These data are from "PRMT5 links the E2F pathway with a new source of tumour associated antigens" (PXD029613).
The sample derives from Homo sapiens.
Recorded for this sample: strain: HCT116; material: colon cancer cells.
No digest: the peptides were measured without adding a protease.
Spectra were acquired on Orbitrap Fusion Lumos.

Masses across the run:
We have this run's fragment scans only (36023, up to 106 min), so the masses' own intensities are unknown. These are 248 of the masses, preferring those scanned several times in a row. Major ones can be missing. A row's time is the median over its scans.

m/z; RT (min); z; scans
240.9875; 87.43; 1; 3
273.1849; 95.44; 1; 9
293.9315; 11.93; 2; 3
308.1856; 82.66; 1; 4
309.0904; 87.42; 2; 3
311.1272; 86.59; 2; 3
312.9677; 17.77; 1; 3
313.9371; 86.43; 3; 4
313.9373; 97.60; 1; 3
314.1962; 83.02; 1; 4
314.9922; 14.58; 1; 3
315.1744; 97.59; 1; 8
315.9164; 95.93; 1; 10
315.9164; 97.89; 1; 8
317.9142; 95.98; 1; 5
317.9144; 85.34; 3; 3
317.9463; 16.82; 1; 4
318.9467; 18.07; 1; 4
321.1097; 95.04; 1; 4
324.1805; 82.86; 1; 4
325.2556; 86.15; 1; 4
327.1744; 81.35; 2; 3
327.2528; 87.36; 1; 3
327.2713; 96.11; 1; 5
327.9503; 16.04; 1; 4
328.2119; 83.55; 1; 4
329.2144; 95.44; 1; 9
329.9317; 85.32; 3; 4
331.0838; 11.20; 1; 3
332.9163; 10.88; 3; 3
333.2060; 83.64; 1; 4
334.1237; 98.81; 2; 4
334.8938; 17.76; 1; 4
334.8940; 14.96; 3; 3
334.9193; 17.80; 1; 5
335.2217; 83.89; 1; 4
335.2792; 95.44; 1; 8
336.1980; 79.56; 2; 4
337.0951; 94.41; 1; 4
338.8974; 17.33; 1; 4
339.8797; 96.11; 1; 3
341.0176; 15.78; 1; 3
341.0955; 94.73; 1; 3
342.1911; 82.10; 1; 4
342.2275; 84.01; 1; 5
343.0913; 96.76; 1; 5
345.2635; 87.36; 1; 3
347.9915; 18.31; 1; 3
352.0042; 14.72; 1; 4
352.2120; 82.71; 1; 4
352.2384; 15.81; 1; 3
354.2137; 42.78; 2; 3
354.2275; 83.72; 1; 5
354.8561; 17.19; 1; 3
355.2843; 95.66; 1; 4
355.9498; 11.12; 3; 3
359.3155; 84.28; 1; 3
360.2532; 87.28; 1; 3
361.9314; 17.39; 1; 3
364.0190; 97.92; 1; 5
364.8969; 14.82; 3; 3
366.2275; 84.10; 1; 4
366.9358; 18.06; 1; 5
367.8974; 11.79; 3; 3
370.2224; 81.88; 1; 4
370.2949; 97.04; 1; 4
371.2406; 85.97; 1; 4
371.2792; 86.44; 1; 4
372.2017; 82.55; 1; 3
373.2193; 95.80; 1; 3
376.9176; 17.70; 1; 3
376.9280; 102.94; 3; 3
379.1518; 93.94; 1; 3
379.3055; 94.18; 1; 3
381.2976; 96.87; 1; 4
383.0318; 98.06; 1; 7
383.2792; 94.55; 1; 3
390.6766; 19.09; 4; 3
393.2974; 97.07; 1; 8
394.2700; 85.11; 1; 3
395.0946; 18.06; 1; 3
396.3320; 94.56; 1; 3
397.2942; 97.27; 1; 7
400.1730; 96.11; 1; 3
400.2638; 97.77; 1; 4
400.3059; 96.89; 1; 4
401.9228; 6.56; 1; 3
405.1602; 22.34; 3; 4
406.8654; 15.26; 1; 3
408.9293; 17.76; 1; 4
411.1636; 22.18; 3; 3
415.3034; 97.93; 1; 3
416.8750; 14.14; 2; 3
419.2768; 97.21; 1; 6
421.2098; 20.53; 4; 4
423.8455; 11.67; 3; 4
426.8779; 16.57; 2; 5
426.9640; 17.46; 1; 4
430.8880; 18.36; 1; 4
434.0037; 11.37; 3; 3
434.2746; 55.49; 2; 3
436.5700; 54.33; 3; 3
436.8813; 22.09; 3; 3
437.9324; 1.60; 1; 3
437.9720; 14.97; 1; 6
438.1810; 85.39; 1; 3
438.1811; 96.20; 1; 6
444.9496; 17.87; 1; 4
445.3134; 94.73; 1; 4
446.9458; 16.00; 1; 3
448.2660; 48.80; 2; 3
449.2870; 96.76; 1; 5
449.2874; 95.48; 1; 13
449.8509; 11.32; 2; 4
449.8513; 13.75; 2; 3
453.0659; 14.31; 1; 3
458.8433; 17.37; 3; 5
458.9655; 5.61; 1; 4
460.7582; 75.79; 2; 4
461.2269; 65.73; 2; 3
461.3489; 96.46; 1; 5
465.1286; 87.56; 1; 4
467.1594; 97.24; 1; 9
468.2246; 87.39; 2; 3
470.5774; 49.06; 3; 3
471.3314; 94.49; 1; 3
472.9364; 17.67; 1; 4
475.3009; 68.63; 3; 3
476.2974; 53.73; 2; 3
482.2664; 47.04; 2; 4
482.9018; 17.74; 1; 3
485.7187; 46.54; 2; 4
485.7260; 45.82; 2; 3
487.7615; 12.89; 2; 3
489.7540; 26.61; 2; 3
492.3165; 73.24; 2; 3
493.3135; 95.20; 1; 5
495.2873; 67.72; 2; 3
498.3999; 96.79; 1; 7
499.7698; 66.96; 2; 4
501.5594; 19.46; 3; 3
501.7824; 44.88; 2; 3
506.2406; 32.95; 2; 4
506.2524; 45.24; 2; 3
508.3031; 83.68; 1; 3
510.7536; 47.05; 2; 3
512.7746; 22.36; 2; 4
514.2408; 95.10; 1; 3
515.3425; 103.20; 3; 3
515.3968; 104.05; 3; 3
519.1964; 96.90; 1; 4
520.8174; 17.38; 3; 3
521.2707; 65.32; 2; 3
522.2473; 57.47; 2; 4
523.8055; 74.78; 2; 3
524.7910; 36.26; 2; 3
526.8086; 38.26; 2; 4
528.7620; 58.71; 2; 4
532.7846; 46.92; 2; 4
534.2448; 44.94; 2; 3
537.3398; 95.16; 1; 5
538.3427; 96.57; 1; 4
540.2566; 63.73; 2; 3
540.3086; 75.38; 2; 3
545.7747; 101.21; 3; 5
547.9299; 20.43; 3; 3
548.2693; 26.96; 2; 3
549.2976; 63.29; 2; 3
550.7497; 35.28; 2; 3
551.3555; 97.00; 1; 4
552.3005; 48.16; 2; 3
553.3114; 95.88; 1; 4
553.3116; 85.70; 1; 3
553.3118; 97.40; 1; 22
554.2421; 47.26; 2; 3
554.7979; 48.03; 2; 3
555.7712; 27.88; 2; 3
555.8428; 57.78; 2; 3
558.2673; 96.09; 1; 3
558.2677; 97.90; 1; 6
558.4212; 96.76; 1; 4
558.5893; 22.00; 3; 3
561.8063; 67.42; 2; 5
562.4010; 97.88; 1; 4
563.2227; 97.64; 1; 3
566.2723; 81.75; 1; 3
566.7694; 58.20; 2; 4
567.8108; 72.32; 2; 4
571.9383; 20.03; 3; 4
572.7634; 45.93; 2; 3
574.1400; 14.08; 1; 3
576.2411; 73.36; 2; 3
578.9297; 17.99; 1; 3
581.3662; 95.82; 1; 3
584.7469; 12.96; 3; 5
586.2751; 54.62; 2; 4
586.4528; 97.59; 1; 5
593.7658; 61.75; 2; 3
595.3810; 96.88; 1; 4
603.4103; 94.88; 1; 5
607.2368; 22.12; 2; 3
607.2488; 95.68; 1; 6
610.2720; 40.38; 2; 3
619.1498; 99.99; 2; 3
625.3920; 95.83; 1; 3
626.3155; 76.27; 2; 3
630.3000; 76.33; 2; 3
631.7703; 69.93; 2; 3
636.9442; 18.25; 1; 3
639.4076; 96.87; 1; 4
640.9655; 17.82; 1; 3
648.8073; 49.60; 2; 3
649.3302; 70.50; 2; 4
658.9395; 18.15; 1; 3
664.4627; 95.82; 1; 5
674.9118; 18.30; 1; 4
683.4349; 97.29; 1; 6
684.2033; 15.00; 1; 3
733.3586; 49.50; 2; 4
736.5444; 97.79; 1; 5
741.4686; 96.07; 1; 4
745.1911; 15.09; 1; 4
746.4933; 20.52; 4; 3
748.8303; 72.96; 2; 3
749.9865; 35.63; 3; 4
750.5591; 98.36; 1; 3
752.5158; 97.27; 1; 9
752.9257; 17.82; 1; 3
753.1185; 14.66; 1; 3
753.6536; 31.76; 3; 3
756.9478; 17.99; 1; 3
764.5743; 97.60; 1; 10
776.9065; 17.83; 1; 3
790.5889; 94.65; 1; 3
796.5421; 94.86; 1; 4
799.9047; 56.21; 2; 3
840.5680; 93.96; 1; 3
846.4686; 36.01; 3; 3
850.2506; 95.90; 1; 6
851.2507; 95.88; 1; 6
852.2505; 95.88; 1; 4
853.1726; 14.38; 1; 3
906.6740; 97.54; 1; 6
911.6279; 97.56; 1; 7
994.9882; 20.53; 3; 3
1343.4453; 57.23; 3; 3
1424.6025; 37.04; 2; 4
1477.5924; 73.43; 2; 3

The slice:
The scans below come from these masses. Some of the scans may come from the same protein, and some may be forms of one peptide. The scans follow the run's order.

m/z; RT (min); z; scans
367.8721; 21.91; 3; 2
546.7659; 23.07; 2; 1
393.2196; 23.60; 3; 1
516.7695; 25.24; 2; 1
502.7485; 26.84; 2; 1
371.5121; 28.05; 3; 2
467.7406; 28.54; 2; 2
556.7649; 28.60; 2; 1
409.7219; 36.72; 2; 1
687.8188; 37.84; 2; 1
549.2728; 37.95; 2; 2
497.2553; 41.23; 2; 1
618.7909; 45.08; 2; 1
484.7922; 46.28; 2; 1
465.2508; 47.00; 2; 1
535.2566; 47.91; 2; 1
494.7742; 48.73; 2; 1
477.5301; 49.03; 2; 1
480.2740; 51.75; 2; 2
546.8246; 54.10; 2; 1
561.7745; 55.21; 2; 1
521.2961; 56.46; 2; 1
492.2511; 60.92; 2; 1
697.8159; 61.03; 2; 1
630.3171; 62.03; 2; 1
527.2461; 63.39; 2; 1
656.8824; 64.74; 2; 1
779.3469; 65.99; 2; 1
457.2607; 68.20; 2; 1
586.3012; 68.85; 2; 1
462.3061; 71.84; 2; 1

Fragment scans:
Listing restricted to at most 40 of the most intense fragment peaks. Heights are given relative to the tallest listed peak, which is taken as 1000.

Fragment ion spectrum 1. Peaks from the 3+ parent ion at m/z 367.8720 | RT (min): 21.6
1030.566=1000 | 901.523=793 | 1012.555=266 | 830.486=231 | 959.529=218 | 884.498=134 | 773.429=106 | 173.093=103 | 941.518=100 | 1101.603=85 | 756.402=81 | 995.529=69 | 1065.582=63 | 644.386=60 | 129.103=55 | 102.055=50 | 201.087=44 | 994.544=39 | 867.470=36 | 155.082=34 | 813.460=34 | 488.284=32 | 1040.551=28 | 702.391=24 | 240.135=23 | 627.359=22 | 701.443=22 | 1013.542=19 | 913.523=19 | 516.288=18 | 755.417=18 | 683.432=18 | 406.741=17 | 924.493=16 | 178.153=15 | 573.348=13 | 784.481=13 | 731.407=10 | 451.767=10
What each peak is:
| m/z | ion |
|---|---|
| 488.284 | y4 |
| 644.386 | y5 +R |
| 773.429 | y6 +E |
| 901.523 | y7 +K |
| 1030.566 | y8 +E |
| 201.087 | b2 +AE |
| 1012.555 | b8 |
| 627.359 | y5-NH3 |
| 755.417 | y6-H2O |
| 756.402 | y6-NH3 |
| 884.498 | y7-NH3 |
| 1013.542 | y8-NH3 |
| 994.544 | b8-H2O |
| 995.529 | b8-NH3 |
| 173.093 | a2 |
| 1101.603 | precursor |
| 102.055 | E immonium |
Top candidate: AEKERLREA
Estimated probability: 0.95
Close rivals: n/a

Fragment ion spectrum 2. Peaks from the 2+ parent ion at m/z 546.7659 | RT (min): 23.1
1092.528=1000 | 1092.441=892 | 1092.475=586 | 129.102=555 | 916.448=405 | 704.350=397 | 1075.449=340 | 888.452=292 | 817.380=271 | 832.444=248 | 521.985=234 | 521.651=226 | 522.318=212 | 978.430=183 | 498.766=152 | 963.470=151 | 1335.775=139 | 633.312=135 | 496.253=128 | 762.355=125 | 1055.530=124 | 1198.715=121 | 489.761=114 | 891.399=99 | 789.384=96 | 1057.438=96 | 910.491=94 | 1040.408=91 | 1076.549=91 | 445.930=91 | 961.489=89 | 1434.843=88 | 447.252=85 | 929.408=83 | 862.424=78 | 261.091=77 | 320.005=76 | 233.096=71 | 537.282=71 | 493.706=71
What each peak is:
| m/z | ion |
|---|---|
| 704.350 | y7 |
| 832.444 | y8 +K |
| 961.489 | y9 +E |
| 261.091 | b2 +ME |
| 817.380 | b7 |
| 916.448 | b8 +V |
| 233.096 | a2 |
| 789.384 | a7 |
| 888.452 | a8 |
| 1092.528 | precursor |
Top candidate: MEKPHGHVSA
Estimated probability: 0.99
Close rivals: n/a

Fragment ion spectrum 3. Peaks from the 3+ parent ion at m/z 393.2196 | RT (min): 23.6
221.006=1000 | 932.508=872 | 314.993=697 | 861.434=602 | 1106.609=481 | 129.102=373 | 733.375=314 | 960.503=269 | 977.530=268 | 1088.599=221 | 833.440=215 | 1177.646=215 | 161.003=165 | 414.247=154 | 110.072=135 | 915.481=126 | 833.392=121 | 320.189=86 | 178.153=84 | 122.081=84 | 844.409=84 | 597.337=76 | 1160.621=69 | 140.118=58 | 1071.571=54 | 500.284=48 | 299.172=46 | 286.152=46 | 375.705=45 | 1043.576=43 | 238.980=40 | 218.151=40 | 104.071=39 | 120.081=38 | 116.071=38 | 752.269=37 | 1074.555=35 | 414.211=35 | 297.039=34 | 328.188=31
What each peak is:
| m/z | ion |
|---|---|
| 218.151 | y2 +KA |
| 286.152 | b2 +RE |
| 414.211 | b3 +Q |
| 733.375 | b5 +YR |
| 861.434 | b6 +Q |
| 960.503 | b7 +V |
| 1088.599 | b8 +K |
| 844.409 | b6-NH3 |
| 1071.571 | b8-NH3 |
| 833.440 | a6 |
| 932.508 | a7 |
| 1177.646 | precursor |
Top candidate: REQYRQVKA
Estimated probability: 0.99
Close rivals: n/a

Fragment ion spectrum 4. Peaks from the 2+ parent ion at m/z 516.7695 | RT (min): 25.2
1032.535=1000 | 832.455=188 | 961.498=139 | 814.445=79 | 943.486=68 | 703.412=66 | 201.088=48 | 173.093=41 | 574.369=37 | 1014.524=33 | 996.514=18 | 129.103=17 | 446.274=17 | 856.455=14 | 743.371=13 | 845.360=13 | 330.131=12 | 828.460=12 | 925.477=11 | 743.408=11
What each peak is:
| m/z | ion |
|---|---|
| 446.274 | y4 |
| 574.369 | y5 +K |
| 703.412 | y6 +E |
| 832.455 | y7 +E |
| 961.498 | y8 +E |
| 201.088 | b2 +AE |
| 330.131 | b3 +E |
| 743.371 | b6 +EKR |
| 856.455 | b7 +L |
| 943.486 | b8 +S |
| 814.445 | y7-H2O |
| 925.477 | b8-H2O |
| 173.093 | a2 |
| 828.460 | a7 |
| 1032.535 | precursor |
Top candidate: AEEEKRLSA
Estimated probability: 0.99
Close rivals: n/a

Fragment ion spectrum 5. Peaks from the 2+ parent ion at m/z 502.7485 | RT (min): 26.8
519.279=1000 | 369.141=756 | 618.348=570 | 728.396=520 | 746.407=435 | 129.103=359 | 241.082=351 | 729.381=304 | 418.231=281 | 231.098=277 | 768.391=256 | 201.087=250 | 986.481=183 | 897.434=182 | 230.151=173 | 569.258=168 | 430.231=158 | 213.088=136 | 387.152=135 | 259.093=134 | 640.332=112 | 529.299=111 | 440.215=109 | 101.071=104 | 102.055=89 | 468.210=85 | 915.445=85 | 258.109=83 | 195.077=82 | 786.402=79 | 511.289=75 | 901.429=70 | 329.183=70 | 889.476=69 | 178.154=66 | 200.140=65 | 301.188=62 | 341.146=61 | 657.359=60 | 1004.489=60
What each peak is:
| m/z | ion |
|---|---|
| 418.231 | y4 |
| 519.279 | y5 +T |
| 618.348 | y6 +V |
| 746.407 | y7 +Q |
| 259.093 | b2 +EE |
| 387.152 | b3 +Q |
| 786.402 | b7 |
| 915.445 | b8 +E |
| 201.087 | y2-H2O |
| 728.396 | y7-H2O |
| 729.381 | y7-NH3 |
| 241.082 | b2-H2O |
| 369.141 | b3-H2O |
| 468.210 | b4-H2O |
| 569.258 | b5-H2O |
| 768.391 | b7-H2O |
| 897.434 | b8-H2O |
| 102.055 | a1 |
| 231.098 | a2 |
| 1004.489 | precursor |
| 200.140 | KA internal |
| 230.151 | TK internal |
| 258.109 | EQ internal |
| 301.188 | TKA internal |
| 329.183 | QVT internal |
| 430.231 | TKAE internal |
| 101.071 | Q immonium |
Top candidate: EEQVTKAEA
Estimated probability: 0.99
Close rivals: n/a

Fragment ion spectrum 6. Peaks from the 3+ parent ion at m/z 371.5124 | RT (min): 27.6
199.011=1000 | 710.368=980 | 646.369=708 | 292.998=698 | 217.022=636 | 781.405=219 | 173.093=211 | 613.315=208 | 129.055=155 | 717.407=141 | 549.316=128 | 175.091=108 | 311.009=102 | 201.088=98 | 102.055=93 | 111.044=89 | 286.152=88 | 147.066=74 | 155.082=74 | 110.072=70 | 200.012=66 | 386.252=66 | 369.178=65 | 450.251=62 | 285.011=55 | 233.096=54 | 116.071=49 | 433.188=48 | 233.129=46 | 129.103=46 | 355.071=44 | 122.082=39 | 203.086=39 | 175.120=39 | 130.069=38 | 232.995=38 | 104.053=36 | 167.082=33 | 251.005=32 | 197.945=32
What each peak is:
| m/z | ion |
|---|---|
| 175.120 | y1 +R |
| 450.251 | y3 +M(+15.99)K |
| 613.315 | y4 +Y |
| 710.368 | y5 +P |
| 781.405 | y6 +A |
| 201.088 | b2 +AE |
| 386.252 | y3-CH4SO |
| 549.316 | y4-CH4SO |
| 646.369 | y5-CH4SO |
| 717.407 | y6-CH4SO |
| 173.093 | a2 |
| 102.055 | E immonium |
| 104.053 | M immonium |
Top candidate: AEMAPYM(+15.99)KR
Estimated probability: 0.99
Close rivals: n/a

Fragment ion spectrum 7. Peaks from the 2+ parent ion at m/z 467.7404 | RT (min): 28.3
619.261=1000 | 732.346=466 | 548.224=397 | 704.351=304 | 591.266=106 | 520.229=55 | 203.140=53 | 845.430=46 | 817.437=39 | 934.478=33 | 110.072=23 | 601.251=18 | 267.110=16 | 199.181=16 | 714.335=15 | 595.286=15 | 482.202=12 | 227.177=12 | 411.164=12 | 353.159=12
What each peak is:
| m/z | ion |
|---|---|
| 203.140 | y2 +IA |
| 267.110 | b2 +HE |
| 411.164 | b4 +SG |
| 548.224 | b5 +H |
| 619.261 | b6 +A |
| 732.346 | b7 +I |
| 845.430 | b8 +I |
| 601.251 | b6-H2O |
| 714.335 | b7-H2O |
| 520.229 | a5 |
| 591.266 | a6 |
| 704.351 | a7 |
| 817.437 | a8 |
| 934.478 | precursor |
| 199.181 | II-CO internal |
| 227.177 | II internal |
| 353.159 | SGHA internal |
| 110.072 | H immonium |
Top candidate: HESGHAIIA
Estimated probability: 0.99
Close rivals: n/a

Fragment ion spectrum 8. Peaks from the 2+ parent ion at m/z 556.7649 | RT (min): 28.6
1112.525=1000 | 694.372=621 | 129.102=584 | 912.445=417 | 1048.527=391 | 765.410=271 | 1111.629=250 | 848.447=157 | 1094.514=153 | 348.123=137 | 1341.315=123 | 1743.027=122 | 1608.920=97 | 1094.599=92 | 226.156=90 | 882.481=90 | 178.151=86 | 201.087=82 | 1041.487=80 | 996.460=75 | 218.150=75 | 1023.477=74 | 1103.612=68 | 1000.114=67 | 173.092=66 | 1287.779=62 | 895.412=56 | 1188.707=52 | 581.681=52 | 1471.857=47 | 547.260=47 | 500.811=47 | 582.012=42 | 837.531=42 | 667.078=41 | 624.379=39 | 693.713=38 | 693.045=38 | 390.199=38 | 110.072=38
What each peak is:
| m/z | ion |
|---|---|
| 694.372 | y5 |
| 765.410 | y6 +A |
| 912.445 | y7 +M(+15.99) |
| 1041.487 | y8 +E |
| 201.087 | b2 +AE |
| 348.123 | b3 +M(+15.99) |
| 848.447 | y7-CH4SO |
| 895.412 | y7-NH3 |
| 1023.477 | y8-H2O |
| 173.092 | a2 |
| 1112.525 | precursor |
Top candidate: AEM(+15.99)APYMKR
Estimated probability: 0.99
Close rivals: n/a

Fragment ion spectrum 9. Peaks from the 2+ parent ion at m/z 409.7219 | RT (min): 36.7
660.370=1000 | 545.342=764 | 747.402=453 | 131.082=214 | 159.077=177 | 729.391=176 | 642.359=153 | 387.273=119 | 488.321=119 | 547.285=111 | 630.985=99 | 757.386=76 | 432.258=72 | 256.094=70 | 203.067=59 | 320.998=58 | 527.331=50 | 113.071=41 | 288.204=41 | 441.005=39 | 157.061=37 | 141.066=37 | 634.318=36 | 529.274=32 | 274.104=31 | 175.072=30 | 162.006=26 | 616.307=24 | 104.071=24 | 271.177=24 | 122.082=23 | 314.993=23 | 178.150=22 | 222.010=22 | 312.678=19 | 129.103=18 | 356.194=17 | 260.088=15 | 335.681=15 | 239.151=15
What each peak is:
| m/z | ion |
|---|---|
| 288.204 | y2 +RL |
| 387.273 | y3 +V |
| 488.321 | y4 +T |
| 545.342 | y5 +G |
| 660.370 | y6 +D |
| 747.402 | y7 +S |
| 159.077 | b2 +AS |
| 274.104 | b3 +D |
| 271.177 | y2-NH3 |
| 527.331 | y5-H2O |
| 642.359 | y6-H2O |
| 729.391 | y7-H2O |
| 141.066 | b2-H2O |
| 256.094 | b3-H2O |
| 131.082 | a2 |
| 175.072 | SD-CO internal |
| 203.067 | SD internal |
| 260.088 | SDG internal |
Top candidate: ASDGTVRL
Estimated probability: 0.95
Close rivals: n/a

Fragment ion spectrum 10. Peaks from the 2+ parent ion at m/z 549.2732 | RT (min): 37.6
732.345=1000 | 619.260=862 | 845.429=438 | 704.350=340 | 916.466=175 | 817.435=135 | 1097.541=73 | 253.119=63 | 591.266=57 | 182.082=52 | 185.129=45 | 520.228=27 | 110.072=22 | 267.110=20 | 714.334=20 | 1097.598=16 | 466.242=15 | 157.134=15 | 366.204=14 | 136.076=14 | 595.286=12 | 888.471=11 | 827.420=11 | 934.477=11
Relative to scan 7, this peptide measures about 163.07 Da heavier. Recurring here: that scan's b2, b6, b7 and b8. Shifted by that mass: that scan's y2 to 366.204 (y3 here).
What each peak is:
| m/z | ion |
|---|---|
| 182.082 | y1 +Y |
| 253.119 | y2 +A |
| 366.204 | y3 +I |
| 267.110 | b2 +HE |
| 619.260 | b6 |
| 732.345 | b7 +I |
| 845.429 | b8 +I |
| 916.466 | b9 +A |
| 714.334 | b7-H2O |
| 827.420 | b8-H2O |
| 591.266 | a6 |
| 704.350 | a7 |
| 817.435 | a8 |
| 888.471 | a9 |
| 1097.541 | precursor |
| 157.134 | AI-CO internal |
| 185.129 | AI internal |
| 110.072 | H immonium |
| 136.076 | Y immonium |
Top candidate: HESGHAIIAY
Estimated probability: 0.99
Close rivals: n/a

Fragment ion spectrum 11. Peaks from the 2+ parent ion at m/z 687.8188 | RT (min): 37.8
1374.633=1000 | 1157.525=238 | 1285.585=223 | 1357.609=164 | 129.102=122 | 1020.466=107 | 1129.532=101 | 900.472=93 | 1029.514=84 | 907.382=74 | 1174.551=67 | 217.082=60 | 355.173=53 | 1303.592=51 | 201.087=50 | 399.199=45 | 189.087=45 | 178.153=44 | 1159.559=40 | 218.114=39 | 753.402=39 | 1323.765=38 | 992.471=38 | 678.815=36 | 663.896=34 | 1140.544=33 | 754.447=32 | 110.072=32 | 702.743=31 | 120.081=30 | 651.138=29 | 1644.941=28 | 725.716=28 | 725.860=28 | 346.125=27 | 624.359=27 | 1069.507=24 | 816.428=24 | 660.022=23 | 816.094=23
What each peak is:
| m/z | ion |
|---|---|
| 218.114 | y2 +QA |
| 355.173 | y3 +H |
| 624.359 | y5 +RI |
| 753.402 | y6 +E |
| 900.472 | y7 +F |
| 1029.514 | y8 +E |
| 217.082 | b2 +SE |
| 346.125 | b3 +E |
| 907.382 | b7 |
| 1020.466 | b8 +I |
| 1157.525 | b9 +H |
| 1285.585 | b10 +Q |
| 201.087 | y2-NH3 |
| 1140.544 | y9-H2O |
| 189.087 | a2 |
| 992.471 | a8 |
| 1129.532 | a9 |
| 678.815 | precursor-H2O++ |
| 1374.633 | precursor |
| 110.072 | H immonium |
| 120.081 | F immonium |
Top candidate: SEEEFERIHQA
Estimated probability: 0.99
Close rivals: n/a

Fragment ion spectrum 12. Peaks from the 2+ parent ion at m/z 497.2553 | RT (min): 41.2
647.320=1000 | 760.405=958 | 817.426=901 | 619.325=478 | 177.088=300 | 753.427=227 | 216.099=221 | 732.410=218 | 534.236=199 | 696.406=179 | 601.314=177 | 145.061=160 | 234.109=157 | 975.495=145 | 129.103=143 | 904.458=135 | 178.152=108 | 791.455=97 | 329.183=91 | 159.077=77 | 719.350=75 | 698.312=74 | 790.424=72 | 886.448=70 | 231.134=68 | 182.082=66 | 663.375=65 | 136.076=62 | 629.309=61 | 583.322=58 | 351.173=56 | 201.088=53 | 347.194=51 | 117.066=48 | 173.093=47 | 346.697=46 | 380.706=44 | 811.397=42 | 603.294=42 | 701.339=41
What each peak is:
| m/z | ion |
|---|---|
| 177.088 | y2 +SA |
| 234.109 | y3 +G |
| 347.194 | y4 +L |
| 534.236 | b4 |
| 647.320 | b5 +I |
| 760.405 | b6 +L |
| 380.706 | b6++ |
| 817.426 | b7 +G |
| 904.458 | b8 +S |
| 159.077 | y2-H2O |
| 216.099 | y3-H2O |
| 329.183 | y4-H2O |
| 583.322 | b5-CH4SO |
| 629.309 | b5-H2O |
| 696.406 | b6-CH4SO |
| 753.427 | b7-CH4SO |
| 886.448 | b8-H2O |
| 619.325 | a5 |
| 732.410 | a6 |
| 117.066 | GS-CO internal |
| 145.061 | GS internal |
Top candidate: REM(+15.99)TILGSA
Estimated probability: 0.99
Close rivals: n/a

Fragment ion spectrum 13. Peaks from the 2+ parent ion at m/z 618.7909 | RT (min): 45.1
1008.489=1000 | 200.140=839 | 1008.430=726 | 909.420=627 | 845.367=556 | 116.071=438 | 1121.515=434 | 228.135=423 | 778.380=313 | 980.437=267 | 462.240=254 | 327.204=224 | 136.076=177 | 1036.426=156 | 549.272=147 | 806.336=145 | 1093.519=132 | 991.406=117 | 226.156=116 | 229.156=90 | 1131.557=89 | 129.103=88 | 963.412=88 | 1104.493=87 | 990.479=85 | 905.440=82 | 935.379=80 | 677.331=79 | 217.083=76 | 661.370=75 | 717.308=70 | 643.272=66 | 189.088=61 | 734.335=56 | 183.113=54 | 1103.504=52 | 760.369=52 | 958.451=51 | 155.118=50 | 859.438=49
What each peak is:
| m/z | ion |
|---|---|
| 116.071 | y1 +P |
| 229.156 | y2 +L |
| 217.083 | b2 +SE |
| 717.308 | b6 |
| 845.367 | b7 +Q |
| 1008.430 | b8 +Y |
| 1121.515 | b9 +L |
| 991.406 | b8-NH3 |
| 1103.504 | b9-H2O |
| 1104.493 | b9-NH3 |
| 189.088 | a2 |
| 980.437 | a8 |
| 1093.519 | a9 |
| 136.076 | Y immonium |
Top candidate: SEDEKQQYLP
Estimated probability: 0.99
Close rivals: n/a

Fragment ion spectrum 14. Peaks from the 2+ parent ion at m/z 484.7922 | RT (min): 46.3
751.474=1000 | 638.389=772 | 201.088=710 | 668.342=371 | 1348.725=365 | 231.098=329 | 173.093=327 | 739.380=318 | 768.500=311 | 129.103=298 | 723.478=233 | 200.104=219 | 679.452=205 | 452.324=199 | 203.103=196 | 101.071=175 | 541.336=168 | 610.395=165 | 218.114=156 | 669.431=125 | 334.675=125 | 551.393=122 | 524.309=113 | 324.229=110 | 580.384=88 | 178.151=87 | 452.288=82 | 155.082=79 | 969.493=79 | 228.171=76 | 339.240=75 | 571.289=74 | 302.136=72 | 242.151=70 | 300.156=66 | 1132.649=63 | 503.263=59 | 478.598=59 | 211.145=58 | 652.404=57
What each peak is:
| m/z | ion |
|---|---|
| 218.114 | y2 +QA |
| 541.336 | y5 +PIL |
| 669.431 | y6 +K |
| 768.500 | y7 +V |
| 201.088 | b2 +AE |
| 300.156 | b3 +V |
| 638.389 | b6 +KPI |
| 751.474 | b7 +L |
| 200.104 | y2-H2O |
| 524.309 | y5-NH3 |
| 652.404 | y6-NH3 |
| 173.093 | a2 |
| 610.395 | a6 |
| 723.478 | a7 |
| 211.145 | PI internal |
| 228.171 | VK internal |
| 242.151 | LQ internal |
| 324.229 | PIL internal |
| 339.240 | KPI internal |
| 452.288 | PILQ internal |
| 452.324 | KPIL internal |
| 101.071 | Q immonium |
Top candidate: AEVKPILQA
Estimated probability: 0.99
Close rivals: n/a

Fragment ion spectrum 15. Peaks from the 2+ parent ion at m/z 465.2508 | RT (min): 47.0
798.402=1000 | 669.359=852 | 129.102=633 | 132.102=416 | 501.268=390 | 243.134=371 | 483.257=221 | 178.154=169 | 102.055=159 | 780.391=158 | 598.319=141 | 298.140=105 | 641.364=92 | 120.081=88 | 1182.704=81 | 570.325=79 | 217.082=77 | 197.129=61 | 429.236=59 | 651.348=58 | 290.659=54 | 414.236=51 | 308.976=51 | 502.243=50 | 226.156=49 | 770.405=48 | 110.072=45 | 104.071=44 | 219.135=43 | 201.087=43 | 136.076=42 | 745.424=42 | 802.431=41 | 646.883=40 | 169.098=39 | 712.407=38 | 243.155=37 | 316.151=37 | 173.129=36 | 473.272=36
What each peak is:
| m/z | ion |
|---|---|
| 132.102 | y1 +L |
| 429.236 | y4 +PAE |
| 414.236 | b4 |
| 501.268 | b5 +S |
| 598.319 | b6 +P |
| 669.359 | b7 +A |
| 798.402 | b8 +E |
| 243.134 | y2-H2O |
| 169.098 | b2-NH3 |
| 483.257 | b5-H2O |
| 290.659 | b6-H2O++ |
| 651.348 | b7-H2O |
| 780.391 | b8-H2O |
| 473.272 | a5 |
| 570.325 | a6 |
| 641.364 | a7 |
| 770.405 | a8 |
| 201.087 | AE internal |
| 298.140 | PAE internal |
| 316.151 | DLS internal |
| 102.055 | E immonium |
Top candidate: KGDLSPAEL
Estimated probability: 0.99
Close rivals: n/a

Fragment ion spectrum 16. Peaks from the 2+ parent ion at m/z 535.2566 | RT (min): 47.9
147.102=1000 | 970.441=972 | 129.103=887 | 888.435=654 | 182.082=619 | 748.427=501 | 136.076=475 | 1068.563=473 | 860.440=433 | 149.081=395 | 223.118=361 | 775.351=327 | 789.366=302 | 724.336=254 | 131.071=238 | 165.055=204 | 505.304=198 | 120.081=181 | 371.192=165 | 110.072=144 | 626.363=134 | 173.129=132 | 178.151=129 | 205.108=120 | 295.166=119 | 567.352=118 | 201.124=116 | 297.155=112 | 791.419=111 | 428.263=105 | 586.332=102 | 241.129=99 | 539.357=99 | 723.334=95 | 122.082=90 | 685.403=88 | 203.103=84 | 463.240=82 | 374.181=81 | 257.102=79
What each peak is:
| m/z | ion |
|---|---|
| 182.082 | y1 +Y |
| 295.166 | y2 +L |
| 505.304 | y4 +LP |
| 775.351 | b7 |
| 888.435 | b8 +L |
| 860.440 | a8 |
| 136.076 | Y immonium |
Top candidate: CCTEKLPLY
Estimated probability: 0.35
Close rivals: n/a

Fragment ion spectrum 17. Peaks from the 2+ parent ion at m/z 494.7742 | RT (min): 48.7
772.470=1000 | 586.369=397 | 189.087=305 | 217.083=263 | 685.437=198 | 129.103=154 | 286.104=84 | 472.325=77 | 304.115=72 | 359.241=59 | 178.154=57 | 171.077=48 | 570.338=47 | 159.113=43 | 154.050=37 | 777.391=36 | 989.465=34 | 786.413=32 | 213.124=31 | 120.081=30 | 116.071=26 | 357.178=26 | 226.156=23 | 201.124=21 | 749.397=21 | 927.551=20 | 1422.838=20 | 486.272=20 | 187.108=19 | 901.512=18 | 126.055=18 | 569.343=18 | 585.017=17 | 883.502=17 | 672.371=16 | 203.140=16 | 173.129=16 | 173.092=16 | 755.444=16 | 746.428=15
What each peak is:
| m/z | ion |
|---|---|
| 203.140 | y2 +IA |
| 359.241 | y3 +R |
| 472.325 | y4 +L |
| 586.369 | y5 +N |
| 685.437 | y6 +V |
| 772.470 | y7 +S |
| 901.512 | y8 +E |
| 217.083 | b2 +SE |
| 304.115 | b3 +S |
| 786.413 | b7 |
| 569.343 | y5-NH3 |
| 755.444 | y7-NH3 |
| 883.502 | y8-H2O |
| 286.104 | b3-H2O |
| 189.087 | a2 |
| 159.113 | SV-CO internal |
| 187.108 | SV internal |
Top candidate: SESVNLRIA
Estimated probability: 0.99
Close rivals: n/a

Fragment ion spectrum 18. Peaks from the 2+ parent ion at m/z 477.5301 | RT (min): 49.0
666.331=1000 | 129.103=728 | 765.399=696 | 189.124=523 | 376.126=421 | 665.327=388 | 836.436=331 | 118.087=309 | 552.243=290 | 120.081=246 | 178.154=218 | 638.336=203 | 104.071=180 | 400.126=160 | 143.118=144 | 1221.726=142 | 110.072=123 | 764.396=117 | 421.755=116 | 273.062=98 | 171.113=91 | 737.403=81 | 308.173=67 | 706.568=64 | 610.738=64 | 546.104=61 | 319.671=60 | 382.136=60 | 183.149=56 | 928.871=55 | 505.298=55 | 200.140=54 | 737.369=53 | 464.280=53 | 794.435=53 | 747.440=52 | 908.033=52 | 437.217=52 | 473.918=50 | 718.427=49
What each peak is: nothing assigned
Top candidate: no confident match

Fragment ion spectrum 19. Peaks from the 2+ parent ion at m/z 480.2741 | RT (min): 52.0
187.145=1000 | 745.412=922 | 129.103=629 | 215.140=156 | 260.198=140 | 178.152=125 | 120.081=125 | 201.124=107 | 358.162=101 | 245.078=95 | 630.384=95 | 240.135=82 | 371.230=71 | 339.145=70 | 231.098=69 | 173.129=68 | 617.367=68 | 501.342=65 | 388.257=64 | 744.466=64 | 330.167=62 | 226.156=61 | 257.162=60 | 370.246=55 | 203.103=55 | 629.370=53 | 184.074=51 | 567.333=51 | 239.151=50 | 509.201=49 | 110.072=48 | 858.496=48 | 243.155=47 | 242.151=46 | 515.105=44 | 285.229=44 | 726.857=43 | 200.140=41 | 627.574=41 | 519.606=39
What each peak is:
| m/z | ion |
|---|---|
| 260.198 | y2 +KL |
| 388.257 | y3 +Q |
| 501.342 | y4 +I |
| 630.384 | y5 +E |
| 745.412 | y6 +D |
| 858.496 | y7 +I |
| 215.140 | b2 +TI |
| 330.167 | b3 +D |
| 370.246 | y3-H2O |
| 371.230 | y3-NH3 |
| 187.145 | a2 |
| 242.151 | IQ internal |
| 245.078 | DE internal |
| 257.162 | QK internal |
| 358.162 | IDE internal |
Top candidate: TIDEIQKL
Estimated probability: 0.99
Close rivals: n/a

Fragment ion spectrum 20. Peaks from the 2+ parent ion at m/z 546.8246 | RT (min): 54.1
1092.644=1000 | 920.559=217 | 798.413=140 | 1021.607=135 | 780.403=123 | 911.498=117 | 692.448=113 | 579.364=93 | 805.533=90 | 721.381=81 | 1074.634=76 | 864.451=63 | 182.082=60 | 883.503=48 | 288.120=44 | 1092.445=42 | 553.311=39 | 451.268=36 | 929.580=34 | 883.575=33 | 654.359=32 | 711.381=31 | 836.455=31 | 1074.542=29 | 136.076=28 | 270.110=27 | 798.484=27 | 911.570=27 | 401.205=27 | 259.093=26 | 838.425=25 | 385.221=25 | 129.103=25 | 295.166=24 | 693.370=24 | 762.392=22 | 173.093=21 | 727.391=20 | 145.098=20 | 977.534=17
What each peak is:
| m/z | ion |
|---|---|
| 182.082 | y1 +Y |
| 295.166 | y2 +L |
| 451.268 | y3 +R |
| 579.364 | y4 +K |
| 692.448 | y5 +L |
| 805.533 | y6 +L |
| 920.559 | y7 +D |
| 1021.607 | y8 +T |
| 173.093 | b2 +AT |
| 288.120 | b3 +D |
| 401.205 | b4 +L |
| 798.484 | b7 +LKR |
| 911.570 | b8 +L |
| 270.110 | b3-H2O |
| 145.098 | a2 |
| 883.575 | a8 |
| 1092.644 | precursor |
| 136.076 | Y immonium |
Top candidate: ATDLLKRLY
Estimated probability: 0.99
Close rivals: n/a

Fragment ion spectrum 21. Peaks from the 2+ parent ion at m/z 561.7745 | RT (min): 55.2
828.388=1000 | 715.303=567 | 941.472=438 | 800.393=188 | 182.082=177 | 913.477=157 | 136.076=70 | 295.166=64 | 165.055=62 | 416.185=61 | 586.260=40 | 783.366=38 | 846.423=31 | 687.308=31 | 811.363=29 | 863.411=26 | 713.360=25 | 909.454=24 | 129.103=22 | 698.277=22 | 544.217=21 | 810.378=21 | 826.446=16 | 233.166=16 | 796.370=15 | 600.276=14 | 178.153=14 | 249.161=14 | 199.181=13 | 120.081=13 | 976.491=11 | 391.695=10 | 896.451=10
What each peak is:
| m/z | ion |
|---|---|
| 182.082 | y1 +Y |
| 295.166 | y2 +I |
| 586.260 | b5 |
| 715.303 | b6 +E |
| 828.388 | b7 +L |
| 941.472 | b8 +I |
| 698.277 | b6-NH3 |
| 810.378 | b7-H2O |
| 811.363 | b7-NH3 |
| 687.308 | a6 |
| 800.393 | a7 |
| 913.477 | a8 |
| 136.076 | Y immonium |
Top candidate: DERGQELIY
Estimated probability: 0.99
Close rivals: n/a

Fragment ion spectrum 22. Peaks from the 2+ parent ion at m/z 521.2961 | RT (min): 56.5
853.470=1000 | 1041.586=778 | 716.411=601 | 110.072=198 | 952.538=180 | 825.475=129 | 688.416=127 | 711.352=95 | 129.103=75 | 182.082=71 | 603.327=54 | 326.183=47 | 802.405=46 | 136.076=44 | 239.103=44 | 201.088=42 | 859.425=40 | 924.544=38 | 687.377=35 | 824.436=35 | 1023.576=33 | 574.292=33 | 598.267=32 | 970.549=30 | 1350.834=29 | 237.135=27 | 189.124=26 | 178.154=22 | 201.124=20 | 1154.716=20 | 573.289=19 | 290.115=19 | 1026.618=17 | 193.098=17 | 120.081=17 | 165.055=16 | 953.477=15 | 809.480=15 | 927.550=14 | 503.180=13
What each peak is:
| m/z | ion |
|---|---|
| 189.124 | y2 +VA |
| 326.183 | y3 +H |
| 603.327 | b5 |
| 716.411 | b6 +I |
| 853.470 | b7 +H |
| 952.538 | b8 +V |
| 688.416 | a6 |
| 825.475 | a7 |
| 924.544 | a8 |
| 1041.586 | precursor |
| 237.135 | HV internal |
| 110.072 | H immonium |
| 120.081 | F immonium |
Top candidate: RELFGIHVA
Estimated probability: 0.95
Close rivals: n/a
Likely co-fragmented peptide: AEHLM(+15.99)LLEA (2+), giving b2 201.088, b5 598.267, b6 711.352, b7 824.436, b8 953.477

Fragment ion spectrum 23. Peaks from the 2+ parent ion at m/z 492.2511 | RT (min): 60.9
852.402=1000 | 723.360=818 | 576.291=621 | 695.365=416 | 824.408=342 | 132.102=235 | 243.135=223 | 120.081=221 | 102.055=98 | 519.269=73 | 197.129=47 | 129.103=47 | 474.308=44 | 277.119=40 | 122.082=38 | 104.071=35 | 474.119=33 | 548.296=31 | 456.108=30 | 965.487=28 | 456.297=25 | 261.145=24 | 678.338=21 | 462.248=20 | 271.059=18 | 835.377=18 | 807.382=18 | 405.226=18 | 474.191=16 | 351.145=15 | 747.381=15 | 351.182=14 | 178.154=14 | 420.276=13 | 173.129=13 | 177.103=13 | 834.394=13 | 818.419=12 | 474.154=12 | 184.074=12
What each peak is:
| m/z | ion |
|---|---|
| 132.102 | y1 +L |
| 261.145 | y2 +E |
| 405.226 | b3 +RTF |
| 462.248 | b4 +G |
| 519.269 | b5 +G |
| 576.291 | b6 +G |
| 723.360 | b7 +F |
| 852.402 | b8 +E |
| 243.135 | y2-H2O |
| 834.394 | b8-H2O |
| 835.377 | b8-NH3 |
| 548.296 | a6 |
| 695.365 | a7 |
| 824.408 | a8 |
| 277.119 | FE internal |
| 102.055 | E immonium |
| 120.081 | F immonium |
Top candidate: RTFGGGFEL
Estimated probability: 0.99
Close rivals: n/a

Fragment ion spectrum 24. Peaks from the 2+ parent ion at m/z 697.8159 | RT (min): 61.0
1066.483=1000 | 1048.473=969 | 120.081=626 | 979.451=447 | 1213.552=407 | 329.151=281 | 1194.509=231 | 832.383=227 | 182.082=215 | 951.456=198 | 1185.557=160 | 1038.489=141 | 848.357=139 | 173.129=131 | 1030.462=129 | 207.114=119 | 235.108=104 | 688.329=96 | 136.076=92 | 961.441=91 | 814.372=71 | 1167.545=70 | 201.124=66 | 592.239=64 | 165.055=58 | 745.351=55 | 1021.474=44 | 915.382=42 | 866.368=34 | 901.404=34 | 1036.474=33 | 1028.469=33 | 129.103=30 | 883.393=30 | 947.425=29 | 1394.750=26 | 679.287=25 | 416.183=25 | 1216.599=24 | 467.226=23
What each peak is:
| m/z | ion |
|---|---|
| 182.082 | y1 +Y |
| 329.151 | y2 +F |
| 416.183 | y3 +S |
| 1194.509 | y10 |
| 201.124 | b2 +TV |
| 688.329 | b6 |
| 745.351 | b7 +G |
| 832.383 | b8 +S |
| 979.451 | b9 +F |
| 1066.483 | b10 +S |
| 1213.552 | b11 +F |
| 814.372 | b8-H2O |
| 961.441 | b9-H2O |
| 1048.473 | b10-H2O |
| 173.129 | a2 |
| 951.456 | a9 |
| 1038.489 | a10 |
| 1185.557 | a11 |
| 207.114 | SF-CO internal |
| 235.108 | SF internal |
| 120.081 | F immonium |
| 136.076 | Y immonium |
Top candidate: TVSREDGSFSFY
Estimated probability: 0.99
Close rivals: n/a

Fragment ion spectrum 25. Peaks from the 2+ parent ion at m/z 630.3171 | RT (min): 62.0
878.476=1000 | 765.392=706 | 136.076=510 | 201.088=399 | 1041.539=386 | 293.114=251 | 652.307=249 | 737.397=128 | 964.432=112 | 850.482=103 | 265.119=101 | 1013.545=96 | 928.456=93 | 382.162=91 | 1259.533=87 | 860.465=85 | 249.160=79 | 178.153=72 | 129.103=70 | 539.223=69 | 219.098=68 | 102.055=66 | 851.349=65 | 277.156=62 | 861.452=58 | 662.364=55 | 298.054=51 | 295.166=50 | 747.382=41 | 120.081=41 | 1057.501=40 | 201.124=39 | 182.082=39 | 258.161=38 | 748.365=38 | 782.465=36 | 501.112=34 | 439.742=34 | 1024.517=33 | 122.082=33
What each peak is:
| m/z | ion |
|---|---|
| 219.098 | y2 +EA |
| 382.162 | y3 +Y |
| 539.223 | b5 |
| 652.307 | b6 +L |
| 765.392 | b7 +L |
| 878.476 | b8 +L |
| 439.742 | b8++ |
| 1041.539 | b9 +Y |
| 201.088 | y2-H2O |
| 747.382 | b7-H2O |
| 748.365 | b7-NH3 |
| 860.465 | b8-H2O |
| 861.452 | b8-NH3 |
| 1024.517 | b9-NH3 |
| 737.397 | a7 |
| 850.482 | a8 |
| 1013.545 | a9 |
| 249.160 | LY-CO internal |
| 265.119 | YE-CO internal |
| 277.156 | LY internal |
| 293.114 | YE internal |
| 102.055 | E immonium |
| 136.076 | Y immonium |
Top candidate: TADHNLLLYEA
Estimated probability: 0.99
Close rivals: n/a

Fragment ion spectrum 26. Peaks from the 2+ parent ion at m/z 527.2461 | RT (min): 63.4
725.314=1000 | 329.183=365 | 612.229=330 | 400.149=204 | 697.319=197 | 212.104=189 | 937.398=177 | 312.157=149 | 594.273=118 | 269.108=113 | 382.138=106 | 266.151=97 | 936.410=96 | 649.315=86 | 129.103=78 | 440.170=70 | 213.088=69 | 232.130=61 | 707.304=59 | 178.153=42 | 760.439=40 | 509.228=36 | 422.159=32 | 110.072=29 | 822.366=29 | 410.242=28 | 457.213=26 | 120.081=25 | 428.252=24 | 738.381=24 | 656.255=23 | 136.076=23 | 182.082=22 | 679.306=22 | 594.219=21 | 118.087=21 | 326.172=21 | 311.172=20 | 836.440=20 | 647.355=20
What each peak is:
| m/z | ion |
|---|---|
| 118.087 | y1 +V |
| 232.130 | y2 +N |
| 329.183 | y3 +P |
| 269.108 | b2 +HM |
| 400.149 | b3 +M |
| 612.229 | b5 +PD |
| 725.314 | b6 +L |
| 822.366 | b7 +P |
| 936.410 | b8 +N |
| 311.172 | y3-H2O |
| 312.157 | y3-NH3 |
| 382.138 | b3-H2O |
| 594.219 | b5-H2O |
| 707.304 | b6-H2O |
| 697.319 | a6 |
| 212.104 | PN internal |
| 213.088 | PD internal |
| 326.172 | PDL internal |
| 457.213 | MPDL internal |
| 110.072 | H immonium |
Top candidate: HMMPDLPNV
Estimated probability: 0.99
Close rivals: n/a

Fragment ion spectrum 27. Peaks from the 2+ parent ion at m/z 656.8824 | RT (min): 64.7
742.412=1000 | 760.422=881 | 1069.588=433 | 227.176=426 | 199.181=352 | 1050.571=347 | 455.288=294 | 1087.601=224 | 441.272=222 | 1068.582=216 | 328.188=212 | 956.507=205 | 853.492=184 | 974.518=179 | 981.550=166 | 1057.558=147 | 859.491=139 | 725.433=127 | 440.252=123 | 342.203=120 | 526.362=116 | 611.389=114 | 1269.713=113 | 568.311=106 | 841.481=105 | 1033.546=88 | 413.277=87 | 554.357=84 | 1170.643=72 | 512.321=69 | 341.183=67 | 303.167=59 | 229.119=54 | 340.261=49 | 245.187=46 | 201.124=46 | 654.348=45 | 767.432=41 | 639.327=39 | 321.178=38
What each peak is:
| m/z | ion |
|---|---|
| 245.187 | y2 +LL |
| 512.321 | b4 |
| 611.389 | b5 +V |
| 725.433 | b6 +N |
| 853.492 | b7 +Q |
| 981.550 | b8 +Q |
| 1068.582 | b9 +S |
| 227.176 | y2-H2O |
| 1050.571 | b9-H2O |
Top candidate: RLLEVNQQSLL
Estimated probability: 0.99
Close rivals: n/a

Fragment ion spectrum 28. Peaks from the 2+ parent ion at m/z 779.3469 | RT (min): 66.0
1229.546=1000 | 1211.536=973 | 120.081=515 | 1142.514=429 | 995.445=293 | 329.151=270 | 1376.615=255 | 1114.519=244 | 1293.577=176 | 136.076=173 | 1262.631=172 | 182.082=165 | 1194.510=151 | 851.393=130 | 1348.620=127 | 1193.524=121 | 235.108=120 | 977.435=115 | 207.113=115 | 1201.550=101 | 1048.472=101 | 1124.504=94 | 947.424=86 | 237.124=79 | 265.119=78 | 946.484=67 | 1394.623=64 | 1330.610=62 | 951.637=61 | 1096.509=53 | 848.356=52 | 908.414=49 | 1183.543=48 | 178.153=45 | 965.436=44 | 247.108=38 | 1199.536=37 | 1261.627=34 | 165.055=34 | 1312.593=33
Compared with scan 24, this peptide measures about 163.06 Da heavier. Recurring here: scan 24's y1, y2 and y10. Moved by the same mass: scan 24's b6 to 851.393 (b7 here), b7 to 908.414 (b8 here), b8 to 995.445 (b9 here), b9 to 1142.514 (b10 here), b10 to 1229.546 (b11 here).
What each peak is:
| m/z | ion |
|---|---|
| 182.082 | y1 +Y |
| 329.151 | y2 +F |
| 1194.510 | y10 |
| 1293.577 | y11 +V |
| 1394.623 | y12 +T |
| 265.119 | b2 +YT |
| 851.393 | b7 |
| 908.414 | b8 +G |
| 995.445 | b9 +S |
| 1142.514 | b10 +F |
| 1229.546 | b11 +S |
| 1376.615 | b12 +F |
| 247.108 | b2-H2O |
| 977.435 | b9-H2O |
| 1124.504 | b10-H2O |
| 1211.536 | b11-H2O |
| 237.124 | a2 |
| 1114.519 | a10 |
| 1201.550 | a11 |
| 1348.620 | a12 |
| 207.113 | SF-CO internal |
| 235.108 | SF internal |
| 120.081 | F immonium |
| 136.076 | Y immonium |
Top candidate: YTVSREDGSFSFY
Estimated probability: 0.99
Close rivals: n/a

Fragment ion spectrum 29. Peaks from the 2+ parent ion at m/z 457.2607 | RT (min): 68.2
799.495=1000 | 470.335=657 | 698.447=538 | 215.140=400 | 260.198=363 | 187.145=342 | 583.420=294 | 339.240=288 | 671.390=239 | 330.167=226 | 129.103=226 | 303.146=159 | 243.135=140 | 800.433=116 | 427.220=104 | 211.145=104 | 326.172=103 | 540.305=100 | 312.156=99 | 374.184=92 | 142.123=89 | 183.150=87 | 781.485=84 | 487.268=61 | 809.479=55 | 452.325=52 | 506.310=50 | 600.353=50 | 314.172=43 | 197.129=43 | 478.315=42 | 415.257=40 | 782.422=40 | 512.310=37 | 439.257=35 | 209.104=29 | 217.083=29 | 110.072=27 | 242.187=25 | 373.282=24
What each peak is:
| m/z | ion |
|---|---|
| 303.146 | y2 +HF |
| 374.184 | y3 +A |
| 487.268 | y4 +I |
| 600.353 | y5 +L |
| 671.390 | y6 +A |
| 800.433 | y7 +E |
| 243.135 | b2 +LE |
| 314.172 | b3 +A |
| 782.422 | y7-H2O |
| 215.140 | a2 |
| 110.072 | H immonium |
Top candidate: LEALIAHF
Estimated probability: 0.90
Close rivals: n/a
Likely co-fragmented peptide: ITDLPIKL (2+), giving y2 260.198, b3 330.167, y3 373.282, y4 470.335, b5 540.305, y5 583.420, y6 698.447, b7 781.485, y7 799.495

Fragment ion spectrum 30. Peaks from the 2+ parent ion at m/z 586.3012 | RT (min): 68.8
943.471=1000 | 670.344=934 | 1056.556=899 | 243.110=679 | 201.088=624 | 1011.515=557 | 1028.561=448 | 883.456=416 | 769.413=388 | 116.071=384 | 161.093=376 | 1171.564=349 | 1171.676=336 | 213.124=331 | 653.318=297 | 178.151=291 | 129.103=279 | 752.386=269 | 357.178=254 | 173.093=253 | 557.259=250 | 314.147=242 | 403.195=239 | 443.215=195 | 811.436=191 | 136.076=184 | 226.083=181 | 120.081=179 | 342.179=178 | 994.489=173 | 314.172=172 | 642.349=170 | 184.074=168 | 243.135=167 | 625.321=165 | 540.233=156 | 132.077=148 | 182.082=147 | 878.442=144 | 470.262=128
What each peak is:
| m/z | ion |
|---|---|
| 161.093 | y2 +AA |
| 403.195 | y4 +NQ |
| 201.088 | b2 +AE |
| 314.172 | b3 +L |
| 443.215 | b4 +E |
| 557.259 | b5 +N |
| 670.344 | b6 +L |
| 769.413 | b7 +V |
| 883.456 | b8 +N |
| 1011.515 | b9 +Q |
| 540.233 | b5-NH3 |
| 653.318 | b6-NH3 |
| 752.386 | b7-NH3 |
| 994.489 | b9-NH3 |
| 173.093 | a2 |
| 642.349 | a6 |
| 243.110 | NQ internal |
| 243.135 | EL internal |
| 314.147 | NQA internal |
| 342.179 | VNQ internal |
| 357.178 | LEN internal |
| 470.262 | LENL internal |
Top candidate: AELENLVNQAA
Estimated probability: 0.99
Close rivals: n/a

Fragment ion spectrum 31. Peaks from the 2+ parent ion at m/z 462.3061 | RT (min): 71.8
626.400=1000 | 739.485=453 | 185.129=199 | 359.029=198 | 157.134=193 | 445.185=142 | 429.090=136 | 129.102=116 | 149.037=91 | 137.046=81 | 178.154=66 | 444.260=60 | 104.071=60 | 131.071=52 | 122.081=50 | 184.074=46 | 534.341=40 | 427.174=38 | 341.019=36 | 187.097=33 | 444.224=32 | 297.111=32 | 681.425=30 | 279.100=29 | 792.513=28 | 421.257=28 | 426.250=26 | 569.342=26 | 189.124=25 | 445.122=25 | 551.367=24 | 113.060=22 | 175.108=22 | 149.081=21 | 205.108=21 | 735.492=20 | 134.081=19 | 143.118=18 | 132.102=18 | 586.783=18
What each peak is:
| m/z | ion |
|---|---|
| 132.102 | y1 +L |
| 189.124 | y2 +G |
| 626.400 | y6 |
| 739.485 | y7 +L |
| 185.129 | b2 +AL |
| 551.367 | b5 +LPR |
| 735.492 | b7 +LA |
| 792.513 | b8 +G |
| 534.341 | b5-NH3 |
| 157.134 | a2 |
Top candidate: ALLPRLAGL
Estimated probability: 0.99
Close rivals: n/a

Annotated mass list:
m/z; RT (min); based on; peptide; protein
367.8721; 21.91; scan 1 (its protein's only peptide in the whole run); AEKERLREA; EPB41L5 (rests on one peptide)
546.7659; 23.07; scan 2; MEKPHGHVSA; TEP1
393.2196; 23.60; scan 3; REQYRQVKA; SPAG9
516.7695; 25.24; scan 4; AEEEKRLSA; SCRIB
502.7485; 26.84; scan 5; EEQVTKAEA; BLOC1S4
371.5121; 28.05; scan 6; AEMAPYM(+15.99)KR; INTS1
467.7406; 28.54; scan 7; HESGHAIIA; YME1L1
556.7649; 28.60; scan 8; AEM(+15.99)APYMKR; INTS1
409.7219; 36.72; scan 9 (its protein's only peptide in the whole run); ASDGTVRL; HNRNPH3 (rests on one peptide)
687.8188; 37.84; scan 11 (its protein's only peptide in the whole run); SEEEFERIHQA; NFRKB (rests on one peptide)
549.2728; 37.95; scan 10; HESGHAIIAY; YME1L1
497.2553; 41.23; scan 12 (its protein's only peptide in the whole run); REM(+15.99)TILGSA; HSPA13 (rests on one peptide)
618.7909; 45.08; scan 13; SEDEKQQYLP; PDS5A
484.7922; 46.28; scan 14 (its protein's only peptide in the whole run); AEVKPILQA; CTU2 (rests on one peptide)
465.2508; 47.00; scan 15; KGDLSPAEL; ELP3
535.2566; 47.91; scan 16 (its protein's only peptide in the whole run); CCTEKLPLY (only a guess); STYK1, if the peptide is right (rests on one peptide)
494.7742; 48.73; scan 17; SESVNLRIA; IFRD2
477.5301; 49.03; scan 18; unlabelled; -
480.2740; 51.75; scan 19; TIDEIQKL; DDB1
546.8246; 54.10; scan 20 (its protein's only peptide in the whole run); ATDLLKRLY; COQ6 (rests on one peptide)
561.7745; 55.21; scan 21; DERGQELIY; ACLY
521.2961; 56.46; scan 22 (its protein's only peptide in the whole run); RELFGIHVA; CIAO3 (rests on one peptide)
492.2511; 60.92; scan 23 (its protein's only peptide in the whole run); RTFGGGFEL; FCSK (rests on one peptide)
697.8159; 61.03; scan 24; TVSREDGSFSFY; NOMO1 (or a close relative)
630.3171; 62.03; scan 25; TADHNLLLYEA; TBL3
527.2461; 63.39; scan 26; HMMPDLPNV; ELP3
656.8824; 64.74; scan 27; RLLEVNQQSLL; SCRIB
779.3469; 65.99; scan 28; YTVSREDGSFSFY; NOMO1 (or a close relative)
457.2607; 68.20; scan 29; LEALIAHF; -
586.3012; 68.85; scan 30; AELENLVNQAA; YME1L1
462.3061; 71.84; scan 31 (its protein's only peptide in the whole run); ALLPRLAGL; ITGB5 (rests on one peptide)

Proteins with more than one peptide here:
- Scans 4 and 27: 2 peptides of Protein scribble homolog (SCRIB, Q14160). These scans cover residues 508-516 and 1156-1166 of its 1655 residues.
- Scans 7, 10 and 30: 3 peptides of ATP-dependent zinc metalloprotease YME1L1 (YME1L1, Q96TA2). These scans cover residues 544-554 and 599-608 of its 773 residues.
- Scans 15 and 26: 2 peptides of Elongator complex protein 3 (ELP3, Q9H9T3). These scans cover residues 6-14 and 284-292 of its 547 residues.
- Scans 24 and 28: 2 peptides of BOS complex subunit NOMO1 (NOMO1, Q15155). These scans cover residues 270-282 of its 1222 residues. Each could also come from a close relative.